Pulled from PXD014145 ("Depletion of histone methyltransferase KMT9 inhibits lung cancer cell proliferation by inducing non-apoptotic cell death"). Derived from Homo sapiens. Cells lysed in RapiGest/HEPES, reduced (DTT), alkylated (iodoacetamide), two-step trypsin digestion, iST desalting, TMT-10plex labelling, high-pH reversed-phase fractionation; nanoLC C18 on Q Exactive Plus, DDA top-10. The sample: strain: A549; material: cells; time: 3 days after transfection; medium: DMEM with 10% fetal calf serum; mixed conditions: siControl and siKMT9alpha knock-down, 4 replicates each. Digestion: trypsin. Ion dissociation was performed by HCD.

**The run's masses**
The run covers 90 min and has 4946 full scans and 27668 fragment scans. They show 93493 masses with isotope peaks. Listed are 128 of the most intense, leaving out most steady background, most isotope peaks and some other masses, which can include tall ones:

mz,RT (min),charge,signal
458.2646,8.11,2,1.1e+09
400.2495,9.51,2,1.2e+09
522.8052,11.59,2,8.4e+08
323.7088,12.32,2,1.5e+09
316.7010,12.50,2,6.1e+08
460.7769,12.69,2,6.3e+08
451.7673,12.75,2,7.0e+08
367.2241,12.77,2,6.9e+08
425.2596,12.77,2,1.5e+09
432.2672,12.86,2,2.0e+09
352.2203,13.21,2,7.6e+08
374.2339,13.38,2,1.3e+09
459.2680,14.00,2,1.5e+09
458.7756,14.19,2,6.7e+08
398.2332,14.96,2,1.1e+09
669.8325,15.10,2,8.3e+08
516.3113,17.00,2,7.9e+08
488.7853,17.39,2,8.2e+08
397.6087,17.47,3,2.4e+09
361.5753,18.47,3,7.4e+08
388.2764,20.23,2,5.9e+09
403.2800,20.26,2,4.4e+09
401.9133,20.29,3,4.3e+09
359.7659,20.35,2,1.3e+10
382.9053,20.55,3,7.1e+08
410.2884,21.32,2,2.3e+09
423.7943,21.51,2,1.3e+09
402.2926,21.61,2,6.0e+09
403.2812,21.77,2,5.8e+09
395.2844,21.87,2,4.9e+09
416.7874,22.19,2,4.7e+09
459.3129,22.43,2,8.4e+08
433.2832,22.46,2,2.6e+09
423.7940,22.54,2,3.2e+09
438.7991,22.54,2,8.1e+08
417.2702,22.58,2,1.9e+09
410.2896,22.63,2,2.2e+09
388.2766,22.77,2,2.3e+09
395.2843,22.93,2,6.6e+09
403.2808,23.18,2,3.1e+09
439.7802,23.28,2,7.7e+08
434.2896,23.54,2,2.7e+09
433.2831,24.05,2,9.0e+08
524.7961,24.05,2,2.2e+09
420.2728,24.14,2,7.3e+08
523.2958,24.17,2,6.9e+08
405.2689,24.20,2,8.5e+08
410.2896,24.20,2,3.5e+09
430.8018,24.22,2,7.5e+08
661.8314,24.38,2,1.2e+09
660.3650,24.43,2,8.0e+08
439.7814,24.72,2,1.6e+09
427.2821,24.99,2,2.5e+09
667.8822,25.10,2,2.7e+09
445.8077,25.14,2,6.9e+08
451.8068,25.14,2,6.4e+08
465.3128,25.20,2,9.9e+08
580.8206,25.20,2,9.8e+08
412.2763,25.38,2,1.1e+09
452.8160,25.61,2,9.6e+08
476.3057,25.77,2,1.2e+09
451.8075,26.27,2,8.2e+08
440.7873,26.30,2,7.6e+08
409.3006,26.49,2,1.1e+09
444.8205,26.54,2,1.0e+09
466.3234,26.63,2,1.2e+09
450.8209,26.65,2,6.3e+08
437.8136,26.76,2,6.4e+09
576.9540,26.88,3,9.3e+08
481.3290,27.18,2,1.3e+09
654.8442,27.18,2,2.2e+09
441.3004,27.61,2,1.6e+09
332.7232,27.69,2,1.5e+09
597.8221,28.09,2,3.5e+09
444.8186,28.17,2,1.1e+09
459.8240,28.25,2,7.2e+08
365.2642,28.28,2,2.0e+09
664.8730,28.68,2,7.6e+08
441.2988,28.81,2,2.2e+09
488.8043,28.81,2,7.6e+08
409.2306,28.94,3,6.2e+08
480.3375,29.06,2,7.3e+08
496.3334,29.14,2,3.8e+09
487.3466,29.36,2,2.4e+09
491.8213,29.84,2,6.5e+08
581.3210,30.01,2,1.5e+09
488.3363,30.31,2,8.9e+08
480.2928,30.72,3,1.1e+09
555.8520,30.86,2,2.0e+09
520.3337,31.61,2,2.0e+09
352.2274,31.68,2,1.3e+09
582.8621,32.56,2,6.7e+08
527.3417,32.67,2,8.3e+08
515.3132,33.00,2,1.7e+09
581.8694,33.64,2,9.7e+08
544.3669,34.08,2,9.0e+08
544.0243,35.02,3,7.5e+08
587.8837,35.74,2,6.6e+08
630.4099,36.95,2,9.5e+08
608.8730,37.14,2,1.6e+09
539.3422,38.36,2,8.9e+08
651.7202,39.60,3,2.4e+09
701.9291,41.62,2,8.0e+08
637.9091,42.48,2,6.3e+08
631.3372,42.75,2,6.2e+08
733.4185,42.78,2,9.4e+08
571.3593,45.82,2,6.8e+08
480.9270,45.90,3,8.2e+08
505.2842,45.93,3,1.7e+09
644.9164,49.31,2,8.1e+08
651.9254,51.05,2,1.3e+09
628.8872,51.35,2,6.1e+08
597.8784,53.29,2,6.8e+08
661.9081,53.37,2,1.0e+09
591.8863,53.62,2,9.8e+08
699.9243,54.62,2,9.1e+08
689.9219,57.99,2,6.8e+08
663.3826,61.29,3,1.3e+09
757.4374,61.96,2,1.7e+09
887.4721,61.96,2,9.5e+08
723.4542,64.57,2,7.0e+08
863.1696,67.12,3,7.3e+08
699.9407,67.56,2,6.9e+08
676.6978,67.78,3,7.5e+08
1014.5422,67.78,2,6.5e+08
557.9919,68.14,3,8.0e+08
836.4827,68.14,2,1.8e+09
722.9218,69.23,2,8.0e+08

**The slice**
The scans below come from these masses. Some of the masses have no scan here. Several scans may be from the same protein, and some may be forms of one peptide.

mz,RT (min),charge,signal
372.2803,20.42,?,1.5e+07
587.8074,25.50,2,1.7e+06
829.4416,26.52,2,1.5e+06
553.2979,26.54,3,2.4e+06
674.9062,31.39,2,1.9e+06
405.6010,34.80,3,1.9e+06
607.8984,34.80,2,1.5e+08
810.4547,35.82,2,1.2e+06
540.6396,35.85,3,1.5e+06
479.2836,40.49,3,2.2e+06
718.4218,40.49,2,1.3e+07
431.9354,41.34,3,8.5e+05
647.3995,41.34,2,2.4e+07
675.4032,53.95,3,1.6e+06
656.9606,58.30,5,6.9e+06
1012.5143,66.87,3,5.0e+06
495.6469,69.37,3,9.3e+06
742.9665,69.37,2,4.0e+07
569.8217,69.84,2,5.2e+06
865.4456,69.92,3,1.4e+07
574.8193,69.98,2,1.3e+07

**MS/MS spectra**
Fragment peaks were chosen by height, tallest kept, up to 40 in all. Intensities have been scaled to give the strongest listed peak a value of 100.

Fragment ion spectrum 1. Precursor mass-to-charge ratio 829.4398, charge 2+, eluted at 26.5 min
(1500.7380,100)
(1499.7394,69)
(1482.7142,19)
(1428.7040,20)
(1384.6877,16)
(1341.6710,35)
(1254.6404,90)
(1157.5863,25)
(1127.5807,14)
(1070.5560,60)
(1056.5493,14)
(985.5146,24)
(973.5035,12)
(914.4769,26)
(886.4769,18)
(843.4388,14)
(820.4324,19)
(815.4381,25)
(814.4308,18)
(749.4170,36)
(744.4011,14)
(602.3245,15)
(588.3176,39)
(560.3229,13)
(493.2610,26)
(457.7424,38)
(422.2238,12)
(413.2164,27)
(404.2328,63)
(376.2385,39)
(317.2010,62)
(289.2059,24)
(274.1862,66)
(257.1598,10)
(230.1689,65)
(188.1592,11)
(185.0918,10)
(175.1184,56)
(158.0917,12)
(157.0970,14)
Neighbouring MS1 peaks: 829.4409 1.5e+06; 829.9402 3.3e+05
Matched peaks:
mz,ion
157.0970,int SP-28
158.0917,y1-17
175.1184,y1
185.0918,int SP
230.1689,whole tag
257.1598,y2-17
274.1862,y2
289.2059,a1
317.2010,b1
376.2385,a2
404.2328,b2
560.3229,a4
588.3176,b4
602.3245,y5
744.4011,y7
815.4381,y8
820.4324,precursor-18^2
843.4388,b7
886.4769,y9
914.4769,b8
973.5035,y10
985.5146,b9
1056.5493,b10
1070.5560,y11
1127.5807,b11
1157.5863,y12
1254.6404,y13
1341.6710,y14
1384.6877,b13
Best hit: [TMT6plex]-SSPSPSAAAAAQEVR
Match probability: 0.99

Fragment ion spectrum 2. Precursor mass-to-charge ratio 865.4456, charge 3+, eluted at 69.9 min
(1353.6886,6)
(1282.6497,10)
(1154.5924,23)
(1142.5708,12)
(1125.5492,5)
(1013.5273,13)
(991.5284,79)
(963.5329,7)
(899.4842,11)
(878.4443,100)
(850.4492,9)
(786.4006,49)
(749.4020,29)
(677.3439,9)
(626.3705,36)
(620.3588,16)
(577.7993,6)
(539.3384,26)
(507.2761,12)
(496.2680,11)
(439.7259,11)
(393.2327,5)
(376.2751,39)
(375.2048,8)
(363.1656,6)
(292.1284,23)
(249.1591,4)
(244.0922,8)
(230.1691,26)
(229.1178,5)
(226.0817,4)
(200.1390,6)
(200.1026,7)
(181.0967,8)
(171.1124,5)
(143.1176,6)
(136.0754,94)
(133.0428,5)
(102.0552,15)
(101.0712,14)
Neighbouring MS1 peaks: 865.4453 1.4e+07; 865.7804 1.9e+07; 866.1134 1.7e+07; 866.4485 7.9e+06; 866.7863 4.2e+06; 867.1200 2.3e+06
Matched peaks:
mz,ion
101.0712,Imm-Q
102.0552,Imm-E
133.0428,Imm-C(cam)
136.0754,Imm-Y
143.1176,int AV-28
171.1124,int AV
200.1026,int QA
226.0817,int EN-18
229.1178,int VE
230.1691,whole tag
244.0922,int EN
292.1284,int YQ
363.1656,int YQA
376.2751,y1
393.2327,b1
507.2761,b2
539.3384,y2
620.3588,b3
626.3705,y3
749.4020,b4
786.4006,y4
850.4492,a5
878.4443,b5
899.4842,y5
963.5329,a6
991.5284,b6
1013.5273,y6
1125.5492,y7-17
1142.5708,y7
1154.5924,b7
1282.6497,b8
1353.6886,b9
Best hit: [TMT6plex]-YNLEELYQAVENLC[Carbamidomethyl]SYK[TMT6plex]
Match probability: 0.99

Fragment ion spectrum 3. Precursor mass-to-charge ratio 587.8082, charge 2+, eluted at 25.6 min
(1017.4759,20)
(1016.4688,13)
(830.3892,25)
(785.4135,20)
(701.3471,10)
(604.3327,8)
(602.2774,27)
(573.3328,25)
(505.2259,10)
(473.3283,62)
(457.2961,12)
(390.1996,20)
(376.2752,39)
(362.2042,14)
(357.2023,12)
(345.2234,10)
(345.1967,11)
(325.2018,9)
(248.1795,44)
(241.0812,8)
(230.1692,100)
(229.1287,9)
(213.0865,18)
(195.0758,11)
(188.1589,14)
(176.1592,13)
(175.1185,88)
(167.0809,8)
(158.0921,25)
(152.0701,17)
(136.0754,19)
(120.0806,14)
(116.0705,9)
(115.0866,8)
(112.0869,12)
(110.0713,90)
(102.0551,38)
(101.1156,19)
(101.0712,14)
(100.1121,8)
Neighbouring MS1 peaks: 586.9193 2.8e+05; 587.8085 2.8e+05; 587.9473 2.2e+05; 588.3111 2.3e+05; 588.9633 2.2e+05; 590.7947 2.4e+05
Matched peaks:
mz,ion
102.0551,Imm-E
112.0869,Imm-R-17
158.0921,y1-17
175.1185,y1
229.1287,y2-17
230.1692,whole tag
345.2234,y3
362.2042,a1
390.1996,b1
573.3328,y5
602.2774,b3
701.3471,b4
785.4135,y7
830.3892,b5
Best hit: [TMT6plex]-C[Carbamidomethyl]PDVEVAR
Match probability: 0.98

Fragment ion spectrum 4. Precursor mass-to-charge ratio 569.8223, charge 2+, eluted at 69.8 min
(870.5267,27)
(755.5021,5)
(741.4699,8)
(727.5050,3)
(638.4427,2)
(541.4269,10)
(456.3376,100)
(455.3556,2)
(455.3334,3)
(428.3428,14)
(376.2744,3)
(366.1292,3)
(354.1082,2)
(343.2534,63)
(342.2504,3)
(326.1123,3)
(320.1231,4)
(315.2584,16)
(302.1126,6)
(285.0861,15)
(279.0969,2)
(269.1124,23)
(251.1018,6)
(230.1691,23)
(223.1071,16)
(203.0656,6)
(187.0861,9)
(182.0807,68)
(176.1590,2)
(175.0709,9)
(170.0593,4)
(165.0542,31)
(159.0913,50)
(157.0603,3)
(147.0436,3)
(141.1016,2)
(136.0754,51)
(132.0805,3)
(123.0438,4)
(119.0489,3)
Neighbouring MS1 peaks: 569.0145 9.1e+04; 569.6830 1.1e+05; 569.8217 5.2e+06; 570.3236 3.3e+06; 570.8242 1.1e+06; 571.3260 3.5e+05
Matched peaks:
mz,ion
136.0754,Imm-Y
159.0913,Imm-W
175.0709,int DS-28
182.0807,y1
203.0656,int DS
230.1691,whole tag
251.1018,y2-18
269.1124,y2
302.1126,int WD
315.2584,a1
343.2534,b1
366.1292,y3-18
428.3428,a2
456.3376,b2
541.4269,a3
727.5050,a4
755.5021,b4
870.5267,b5
Best hit: [TMT6plex]-LIIWDSY
Match probability: 0.98

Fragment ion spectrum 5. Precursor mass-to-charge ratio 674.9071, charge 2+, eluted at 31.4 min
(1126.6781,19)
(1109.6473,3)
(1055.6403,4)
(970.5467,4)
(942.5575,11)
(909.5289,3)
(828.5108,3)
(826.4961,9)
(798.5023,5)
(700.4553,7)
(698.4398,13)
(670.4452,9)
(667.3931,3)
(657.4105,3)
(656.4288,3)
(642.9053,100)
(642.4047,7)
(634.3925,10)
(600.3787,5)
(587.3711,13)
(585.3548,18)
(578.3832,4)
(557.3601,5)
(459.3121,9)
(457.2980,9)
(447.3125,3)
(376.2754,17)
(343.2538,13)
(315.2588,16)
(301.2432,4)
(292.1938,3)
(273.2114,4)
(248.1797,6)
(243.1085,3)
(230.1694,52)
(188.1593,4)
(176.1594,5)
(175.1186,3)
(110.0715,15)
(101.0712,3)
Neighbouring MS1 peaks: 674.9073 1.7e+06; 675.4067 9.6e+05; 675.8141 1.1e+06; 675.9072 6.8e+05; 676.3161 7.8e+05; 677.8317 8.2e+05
Matched peaks:
mz,ion
101.0712,Imm-Q
230.1694,whole tag
315.2588,a1
343.2538,b1
376.2754,y1
457.2980,b2
459.3121,y2-64
557.3601,a3
585.3548,b3
587.3711,y3-64
642.9053,precursor-64^2
670.4452,a4
698.4398,b4
700.4553,y4-64
798.5023,a5
826.4961,b5
828.5108,y5-64
909.5289,b6-64
942.5575,y6-64
Best hit: [TMT6plex]-INQIQM[Oxidation]K[TMT6plex]
Match probability: 0.99

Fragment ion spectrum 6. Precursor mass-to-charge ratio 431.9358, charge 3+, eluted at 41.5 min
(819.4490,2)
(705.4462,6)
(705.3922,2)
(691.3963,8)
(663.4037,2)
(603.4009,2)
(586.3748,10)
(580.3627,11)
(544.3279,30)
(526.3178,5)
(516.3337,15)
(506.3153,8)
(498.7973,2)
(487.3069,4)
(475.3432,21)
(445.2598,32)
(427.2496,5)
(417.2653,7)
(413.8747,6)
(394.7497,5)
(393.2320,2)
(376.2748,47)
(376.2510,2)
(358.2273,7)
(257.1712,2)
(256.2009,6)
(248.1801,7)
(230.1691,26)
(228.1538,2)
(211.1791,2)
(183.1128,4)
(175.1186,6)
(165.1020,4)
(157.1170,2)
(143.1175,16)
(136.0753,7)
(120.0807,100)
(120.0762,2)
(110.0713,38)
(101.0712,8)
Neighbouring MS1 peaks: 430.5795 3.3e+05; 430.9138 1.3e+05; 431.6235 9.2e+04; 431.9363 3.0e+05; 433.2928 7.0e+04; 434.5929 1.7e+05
Matched peaks:
mz,ion
101.0712,Imm-Q
120.0807,Imm-F
230.1691,whole tag
358.2273,b2
376.2748,y1
417.2653,a3
427.2496,b3-18
445.2598,b3
475.3432,y2
516.3337,a4
526.3178,b4-18
544.3279,b4
586.3748,y3-17
603.4009,y3
663.4037,a5
691.3963,b5
819.4490,b6
Best hit: [TMT6plex]-GASVFQVK[TMT6plex]
Match probability: 0.99

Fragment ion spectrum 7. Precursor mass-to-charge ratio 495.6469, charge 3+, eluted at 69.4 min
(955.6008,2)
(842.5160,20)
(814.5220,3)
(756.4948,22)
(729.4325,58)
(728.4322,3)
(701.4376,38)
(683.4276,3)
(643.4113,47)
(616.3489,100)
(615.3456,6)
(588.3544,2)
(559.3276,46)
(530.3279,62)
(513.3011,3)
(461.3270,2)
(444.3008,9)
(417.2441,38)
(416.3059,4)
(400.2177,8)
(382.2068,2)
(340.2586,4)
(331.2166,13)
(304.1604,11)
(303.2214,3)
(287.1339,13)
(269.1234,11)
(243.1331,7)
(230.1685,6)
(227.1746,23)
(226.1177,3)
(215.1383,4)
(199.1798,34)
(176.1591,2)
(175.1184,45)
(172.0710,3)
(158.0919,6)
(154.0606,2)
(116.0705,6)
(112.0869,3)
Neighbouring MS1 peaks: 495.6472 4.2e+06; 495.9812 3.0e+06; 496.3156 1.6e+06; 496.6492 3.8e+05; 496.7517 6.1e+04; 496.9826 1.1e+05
Matched peaks:
mz,ion
112.0869,Imm-R-17
158.0919,y1-17
175.1184,y1
199.1798,int IL-28
215.1383,int IE-28
227.1746,int IL
230.1685,whole tag
243.1331,int IE
287.1339,y2-17
303.2214,a1
304.1604,y2
331.2166,b1
340.2586,int ILL
400.2177,y3-17
416.3059,a2
417.2441,y3
444.3008,b2
513.3011,y4-17
530.3279,y4
559.3276,b3
588.3544,a4
616.3489,b4
643.4113,y5
701.4376,a5
729.4325,b5
756.4948,y6
814.5220,a6
842.5160,b6
955.6008,b7
Best hit: [TMT6plex]-TIDGILLLIER
Match probability: 0.99

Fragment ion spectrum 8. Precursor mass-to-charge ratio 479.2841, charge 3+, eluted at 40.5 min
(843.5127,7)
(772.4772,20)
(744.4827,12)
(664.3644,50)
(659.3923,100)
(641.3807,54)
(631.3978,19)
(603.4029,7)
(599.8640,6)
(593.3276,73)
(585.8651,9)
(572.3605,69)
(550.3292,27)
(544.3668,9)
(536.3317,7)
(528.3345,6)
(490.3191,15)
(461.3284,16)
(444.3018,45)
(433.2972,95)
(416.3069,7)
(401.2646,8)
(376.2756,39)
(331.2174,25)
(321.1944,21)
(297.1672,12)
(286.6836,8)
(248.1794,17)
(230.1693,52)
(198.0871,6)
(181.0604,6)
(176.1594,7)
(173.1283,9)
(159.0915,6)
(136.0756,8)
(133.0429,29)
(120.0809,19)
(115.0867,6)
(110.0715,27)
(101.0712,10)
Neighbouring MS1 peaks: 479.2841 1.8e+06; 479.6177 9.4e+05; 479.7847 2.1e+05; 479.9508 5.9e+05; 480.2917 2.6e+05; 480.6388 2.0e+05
Matched peaks:
mz,ion
101.0712,Imm-Q
133.0429,Imm-C(cam)
230.1693,whole tag
297.1672,y3^2
331.2174,b1
376.2756,y1
416.3069,a2
433.2972,y2
444.3018,b2
544.3668,a3
572.3605,b3
593.3276,y3
631.3978,a4
641.3807,b4-18
659.3923,b4
664.3644,y4
744.4827,a5
772.4772,b5
843.5127,b6
Best hit: [TMT6plex]-TLQSLAC[Carbamidomethyl]GK[TMT6plex]
Match probability: 0.99

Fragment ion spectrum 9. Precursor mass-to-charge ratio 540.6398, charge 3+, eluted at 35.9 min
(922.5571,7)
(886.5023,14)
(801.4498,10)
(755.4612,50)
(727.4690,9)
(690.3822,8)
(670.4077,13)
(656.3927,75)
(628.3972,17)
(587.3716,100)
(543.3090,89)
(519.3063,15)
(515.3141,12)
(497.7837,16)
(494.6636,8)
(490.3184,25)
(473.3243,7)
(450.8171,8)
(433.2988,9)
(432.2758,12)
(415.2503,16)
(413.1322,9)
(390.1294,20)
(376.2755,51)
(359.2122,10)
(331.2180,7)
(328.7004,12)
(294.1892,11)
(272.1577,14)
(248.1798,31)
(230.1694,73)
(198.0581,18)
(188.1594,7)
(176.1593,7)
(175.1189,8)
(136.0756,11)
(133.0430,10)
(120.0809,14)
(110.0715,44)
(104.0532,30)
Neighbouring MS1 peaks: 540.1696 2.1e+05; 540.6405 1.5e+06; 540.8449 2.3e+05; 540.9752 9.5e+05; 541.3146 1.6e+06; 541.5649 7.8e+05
Matched peaks:
mz,ion
104.0532,Imm-M
230.1694,whole tag
294.1892,y3^2
376.2755,y1
415.2503,b2
490.3184,y2
515.3141,a3
519.3063,precursor-64^3
543.3090,b3
587.3716,y3
628.3972,a4
656.3927,b4
670.4077,y4-64
727.4690,a5
755.4612,b5
801.4498,y5-64
886.5023,b6
Best hit: [TMT6plex]-GQQLVMM[Oxidation]PNK[TMT6plex]
Match probability: 0.98

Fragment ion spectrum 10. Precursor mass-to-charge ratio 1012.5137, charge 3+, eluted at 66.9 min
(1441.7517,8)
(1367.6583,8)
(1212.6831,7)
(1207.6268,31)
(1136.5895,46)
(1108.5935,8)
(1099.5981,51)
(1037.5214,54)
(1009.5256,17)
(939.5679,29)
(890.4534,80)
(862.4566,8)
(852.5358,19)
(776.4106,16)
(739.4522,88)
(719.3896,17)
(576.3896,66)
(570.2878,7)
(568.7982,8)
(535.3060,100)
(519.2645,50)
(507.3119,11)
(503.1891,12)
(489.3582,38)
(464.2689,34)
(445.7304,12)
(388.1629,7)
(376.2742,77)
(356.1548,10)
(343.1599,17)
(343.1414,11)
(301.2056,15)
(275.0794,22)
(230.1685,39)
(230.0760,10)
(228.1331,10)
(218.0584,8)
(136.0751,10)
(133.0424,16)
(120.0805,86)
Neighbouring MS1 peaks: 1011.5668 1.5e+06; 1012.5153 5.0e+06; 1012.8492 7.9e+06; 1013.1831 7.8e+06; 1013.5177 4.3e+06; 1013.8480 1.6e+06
Matched peaks:
mz,ion
120.0805,Imm-F
133.0424,Imm-C(cam)
136.0751,Imm-Y
218.0584,int C[Carbamidomethyl]G
228.1331,int NI
230.0760,int DN
230.1685,whole tag
275.0794,int C[Carbamidomethyl]GG
301.2056,b1
343.1599,int LDN
356.1548,int PSGN
376.2742,y1
388.1629,int NIC[Carbamidomethyl]
464.2689,b2
489.3582,y2
503.1891,int DNIC[Carbamidomethyl]
507.3119,a3
535.3060,b3
576.3896,y3
719.3896,b5
739.4522,y4
776.4106,b6
852.5358,y5
862.4566,a7
890.4534,b7
939.5679,y6
1009.5256,a8
1037.5214,b8
1099.5981,y7
1108.5935,a9
1136.5895,b9
1207.6268,b10
1212.6831,y8
1367.6583,b11
1441.7517,y10
Best hit: [TMT6plex]-AYAPSGNFVAC[Carbamidomethyl]GGLDNIC[Carbamidomethyl]SIYSLK[TMT6plex]
Match probability: 0.99

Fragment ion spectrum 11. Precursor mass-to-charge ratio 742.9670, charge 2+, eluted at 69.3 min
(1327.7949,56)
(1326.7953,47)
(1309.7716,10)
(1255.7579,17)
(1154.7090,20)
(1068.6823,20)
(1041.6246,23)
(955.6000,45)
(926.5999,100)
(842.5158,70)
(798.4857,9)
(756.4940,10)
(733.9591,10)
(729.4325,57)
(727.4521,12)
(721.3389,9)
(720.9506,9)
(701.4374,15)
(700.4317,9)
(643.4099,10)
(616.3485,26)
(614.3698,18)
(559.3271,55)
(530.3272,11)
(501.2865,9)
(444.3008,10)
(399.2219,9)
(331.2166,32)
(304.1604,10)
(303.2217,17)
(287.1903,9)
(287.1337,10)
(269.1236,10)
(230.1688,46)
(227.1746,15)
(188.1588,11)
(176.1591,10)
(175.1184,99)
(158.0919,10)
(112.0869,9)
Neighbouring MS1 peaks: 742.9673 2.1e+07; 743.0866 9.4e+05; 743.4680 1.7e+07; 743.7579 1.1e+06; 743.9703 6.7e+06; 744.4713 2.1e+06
The same neutral mass as scan 7, in a different charge state and at about the same time. Recurring here: scan 7's b5, b6, b7, y1, y2, y4, y5 and y6.
Matched peaks:
mz,ion
112.0869,Imm-R-17
158.0919,y1-17
175.1184,y1
227.1746,int IL
230.1688,whole tag
287.1337,y2-17
303.2217,a1
304.1604,y2
331.2166,b1
399.2219,int IDGI
444.3008,b2
530.3272,y4
559.3271,b3
616.3485,b4
643.4099,y5
701.4374,a5
729.4325,b5
733.9591,precursor-18^2
756.4940,y6
842.5158,b6
926.5999,y8
955.6000,b7
1041.6246,y9
1068.6823,b8
1154.7090,y10
Best hit: [TMT6plex]-TIDGILLLIER
Match probability: 0.99

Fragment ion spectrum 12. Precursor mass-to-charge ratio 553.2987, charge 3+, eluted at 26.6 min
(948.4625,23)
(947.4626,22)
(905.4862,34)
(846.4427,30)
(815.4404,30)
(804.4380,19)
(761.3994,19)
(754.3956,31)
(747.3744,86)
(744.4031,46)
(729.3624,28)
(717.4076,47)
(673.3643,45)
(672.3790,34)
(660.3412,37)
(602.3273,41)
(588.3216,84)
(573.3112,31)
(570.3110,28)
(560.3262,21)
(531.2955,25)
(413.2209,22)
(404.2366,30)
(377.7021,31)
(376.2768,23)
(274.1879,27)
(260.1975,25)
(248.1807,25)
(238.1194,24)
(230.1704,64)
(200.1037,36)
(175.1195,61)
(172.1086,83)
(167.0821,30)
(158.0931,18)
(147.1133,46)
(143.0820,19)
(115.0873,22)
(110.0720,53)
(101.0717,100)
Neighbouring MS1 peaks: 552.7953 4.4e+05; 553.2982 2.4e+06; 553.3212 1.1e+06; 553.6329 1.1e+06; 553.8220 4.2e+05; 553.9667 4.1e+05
Same neutral mass as scan 1, at another charge and at about the same time. Recurring here: that scan's b2, b4, y1, y2, y5, y7 and y8.
Matched peaks:
mz,ion
101.0717,Imm-Q
158.0931,y1-17
175.1195,y1
230.1704,whole tag
274.1879,y2
404.2366,b2
531.2955,y4
560.3262,a4
570.3110,b4-18
588.3216,b4
602.3273,y5
673.3643,y6
744.4031,y7
754.3956,b6-18
815.4404,y8
Best hit: [TMT6plex]-SSPSPSAAAAAQEVR
Match probability: 0.90

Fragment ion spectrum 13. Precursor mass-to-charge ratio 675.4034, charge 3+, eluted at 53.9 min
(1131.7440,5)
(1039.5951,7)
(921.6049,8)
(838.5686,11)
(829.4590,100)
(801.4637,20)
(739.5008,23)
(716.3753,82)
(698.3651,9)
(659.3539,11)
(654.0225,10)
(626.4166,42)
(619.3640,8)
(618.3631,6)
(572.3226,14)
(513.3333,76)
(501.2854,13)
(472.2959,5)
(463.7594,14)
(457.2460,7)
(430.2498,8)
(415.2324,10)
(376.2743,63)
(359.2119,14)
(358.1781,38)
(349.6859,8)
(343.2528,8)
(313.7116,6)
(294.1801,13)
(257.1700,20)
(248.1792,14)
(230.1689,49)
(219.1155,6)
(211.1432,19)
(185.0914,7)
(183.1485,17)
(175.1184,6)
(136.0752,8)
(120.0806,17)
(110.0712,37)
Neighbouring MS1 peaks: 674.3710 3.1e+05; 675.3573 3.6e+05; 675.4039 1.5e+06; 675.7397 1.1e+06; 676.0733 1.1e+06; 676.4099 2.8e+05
Matched peaks:
mz,ion
110.0712,Imm-H
183.1485,int LP-28
211.1432,int LP
230.1689,whole tag
257.1700,y2^2
313.7116,y3^2
358.1781,int PLM[Oxidation]
359.2119,b1
376.2743,y1
430.2498,b2
457.2460,int PLM[Oxidation]V
501.2854,b3
513.3333,y2
572.3226,b4
626.4166,y3
659.3539,b5
698.3651,b6-18
716.3753,b6
739.5008,y4
801.4637,a7
829.4590,b7
838.5686,y5
921.6049,y6-64
1039.5951,b9
1131.7440,y8-64
Best hit: [TMT6plex]-EAAASGLPLM[Oxidation]VIIHK[TMT6plex]
Match probability: 0.99

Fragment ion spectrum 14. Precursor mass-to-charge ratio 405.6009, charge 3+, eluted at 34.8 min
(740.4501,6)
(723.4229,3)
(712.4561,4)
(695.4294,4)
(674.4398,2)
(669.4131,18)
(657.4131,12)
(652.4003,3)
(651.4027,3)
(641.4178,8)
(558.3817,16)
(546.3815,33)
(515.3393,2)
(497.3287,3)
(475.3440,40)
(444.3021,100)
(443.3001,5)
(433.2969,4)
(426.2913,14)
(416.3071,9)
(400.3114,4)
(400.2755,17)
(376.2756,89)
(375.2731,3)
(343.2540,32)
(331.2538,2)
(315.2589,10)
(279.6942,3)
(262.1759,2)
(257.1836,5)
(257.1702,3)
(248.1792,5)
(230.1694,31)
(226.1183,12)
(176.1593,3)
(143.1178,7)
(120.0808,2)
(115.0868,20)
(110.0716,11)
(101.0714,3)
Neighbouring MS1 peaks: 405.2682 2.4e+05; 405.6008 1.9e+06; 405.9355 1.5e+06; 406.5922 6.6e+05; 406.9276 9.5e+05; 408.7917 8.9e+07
Matched peaks:
mz,ion
101.0714,Imm-Q
226.1183,int PQ
230.1694,whole tag
315.2589,a1
343.2540,b1
376.2756,y1
416.3071,a2
426.2913,b2-18
444.3021,b2
475.3440,y2
546.3815,y3
641.4178,a4
651.4027,b4-18
657.4131,y4-17
669.4131,b4
674.4398,y4
712.4561,a5
723.4229,b5-17
740.4501,b5
Best hit: [TMT6plex]-LTPQAVK[TMT6plex]
Match probability: 0.99

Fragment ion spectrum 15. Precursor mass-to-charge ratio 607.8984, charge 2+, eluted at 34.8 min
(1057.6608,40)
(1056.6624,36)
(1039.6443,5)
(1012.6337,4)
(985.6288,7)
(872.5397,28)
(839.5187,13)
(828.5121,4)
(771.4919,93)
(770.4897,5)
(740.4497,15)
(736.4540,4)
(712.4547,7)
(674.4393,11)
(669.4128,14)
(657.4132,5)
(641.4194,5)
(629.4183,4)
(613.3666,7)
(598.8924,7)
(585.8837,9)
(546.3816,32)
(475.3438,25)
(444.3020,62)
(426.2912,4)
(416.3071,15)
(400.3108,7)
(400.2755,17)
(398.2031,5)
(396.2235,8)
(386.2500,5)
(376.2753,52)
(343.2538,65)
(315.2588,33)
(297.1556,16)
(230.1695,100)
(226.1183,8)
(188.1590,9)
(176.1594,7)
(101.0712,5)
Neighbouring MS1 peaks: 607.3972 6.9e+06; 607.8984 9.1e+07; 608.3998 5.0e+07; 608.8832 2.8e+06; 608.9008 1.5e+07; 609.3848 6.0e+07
Same neutral mass as scan 14, at another charge and at about the same time. Shared peaks include scan 14's b1, b2, b4, b5, y1, y2, y3 and y4.
Matched peaks:
mz,ion
101.0712,Imm-Q
226.1183,int PQ
230.1695,whole tag
297.1556,int PQA
315.2588,a1
343.2538,b1
376.2753,y1
386.2500,y5^2
396.2235,int PQAV
398.2031,int TPQA
416.3071,a2
426.2912,b2-18
444.3020,b2
475.3438,y2
546.3816,y3
598.8924,precursor-18^2
641.4194,a4
657.4132,y4-17
669.4128,b4
674.4393,y4
712.4547,a5
740.4497,b5
771.4919,y5
839.5187,b6
872.5397,y6
Best hit: [TMT6plex]-LTPQAVK[TMT6plex]
Match probability: 0.99

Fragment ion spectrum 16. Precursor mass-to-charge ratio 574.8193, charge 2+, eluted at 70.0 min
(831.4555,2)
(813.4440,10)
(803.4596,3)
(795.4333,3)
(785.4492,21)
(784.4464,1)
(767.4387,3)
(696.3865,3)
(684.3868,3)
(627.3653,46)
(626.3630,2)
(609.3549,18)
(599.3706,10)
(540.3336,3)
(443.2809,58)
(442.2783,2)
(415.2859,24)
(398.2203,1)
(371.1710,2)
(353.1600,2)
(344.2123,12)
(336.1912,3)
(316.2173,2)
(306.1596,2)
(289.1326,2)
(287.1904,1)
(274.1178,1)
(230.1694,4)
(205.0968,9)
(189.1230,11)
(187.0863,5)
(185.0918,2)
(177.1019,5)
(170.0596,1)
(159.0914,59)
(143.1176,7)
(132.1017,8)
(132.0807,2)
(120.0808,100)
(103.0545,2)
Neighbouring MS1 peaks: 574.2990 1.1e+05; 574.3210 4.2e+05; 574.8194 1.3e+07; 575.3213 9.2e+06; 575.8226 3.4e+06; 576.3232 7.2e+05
Matched peaks:
mz,ion
120.0808,Imm-F
132.1017,y1
159.0914,Imm-W
177.1019,int FG-28
185.0918,int PS
189.1230,y2
205.0968,int FG
230.1694,whole tag
274.1178,int SW
287.1904,b1
316.2173,a2
336.1912,y3
344.2123,b2
353.1600,int PSW-18
371.1710,int PSW
415.2859,a3
443.2809,b3
540.3336,b4
599.3706,a5
609.3549,b5-18
627.3653,b5
785.4492,a6
795.4333,b6-18
813.4440,b6
Best hit: [TMT6plex]-GGVPSWFGL
Match probability: 0.99

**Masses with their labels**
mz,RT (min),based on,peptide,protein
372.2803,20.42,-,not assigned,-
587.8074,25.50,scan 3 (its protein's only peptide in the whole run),[TMT6plex]-C[Carbamidomethyl]PDVEVAR,HYAL2 (rests on one peptide)
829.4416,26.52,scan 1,[TMT6plex]-SSPSPSAAAAAQEVR,CUL4B
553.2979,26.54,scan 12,[TMT6plex]-SSPSPSAAAAAQEVR,CUL4B
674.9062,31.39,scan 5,[TMT6plex]-INQIQM[Oxidation]K[TMT6plex],CUL4B (or a close relative)
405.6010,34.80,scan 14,[TMT6plex]-LTPQAVK[TMT6plex],EIF2S1
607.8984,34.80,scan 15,[TMT6plex]-LTPQAVK[TMT6plex],EIF2S1
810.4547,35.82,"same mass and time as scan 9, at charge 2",[TMT6plex]-GQQLVMM[Oxidation]PNK[TMT6plex],GSPT1 (or a close relative)
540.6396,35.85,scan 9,[TMT6plex]-GQQLVMM[Oxidation]PNK[TMT6plex],GSPT1 (or a close relative)
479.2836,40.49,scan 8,[TMT6plex]-TLQSLAC[Carbamidomethyl]GK[TMT6plex],CUL4B (or a close relative)
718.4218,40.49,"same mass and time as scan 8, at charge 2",[TMT6plex]-TLQSLAC[Carbamidomethyl]GK[TMT6plex],CUL4B (or a close relative)
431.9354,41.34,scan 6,[TMT6plex]-GASVFQVK[TMT6plex],MAIP1
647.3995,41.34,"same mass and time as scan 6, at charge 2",[TMT6plex]-GASVFQVK[TMT6plex],MAIP1
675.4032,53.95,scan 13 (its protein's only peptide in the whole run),[TMT6plex]-EAAASGLPLM[Oxidation]VIIHK[TMT6plex],TXNDC12 (rests on one peptide)
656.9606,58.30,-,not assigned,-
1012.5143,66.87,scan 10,[TMT6plex]-AYAPSGNFVAC[Carbamidomethyl]GGLDNIC[Carbamidomethyl]SIYSLK[TMT6plex],GNB2
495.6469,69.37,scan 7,[TMT6plex]-TIDGILLLIER,CUL4B (or a close relative)
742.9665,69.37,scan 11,[TMT6plex]-TIDGILLLIER,CUL4B (or a close relative)
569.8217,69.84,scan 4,[TMT6plex]-LIIWDSY,GNB2 (or a close relative)
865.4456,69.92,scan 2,[TMT6plex]-YNLEELYQAVENLC[Carbamidomethyl]SYK[TMT6plex],CUL4B
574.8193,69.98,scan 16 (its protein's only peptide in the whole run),[TMT6plex]-GGVPSWFGL,MRPL23 (rests on one peptide)

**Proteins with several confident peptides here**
- Scans 1, 2, 5, 7, 8, 11 and 12: 5 peptides of Cullin-4B (CUL4B, Q13620). These scans cover residues 25-39, 235-251, 346-356, 781-789 and 823-829 of its 913 residues. 3 of the peptides could also come from a close relative.
- Scans 4 and 10: 2 peptides of Guanine nucleotide-binding protein G(I)/G(S)/G(T) subunit beta-2 (GNB2, P62879). These scans cover residues 79-85 and 104-127 of its 340 residues. 1 of the peptides could also come from a close relative.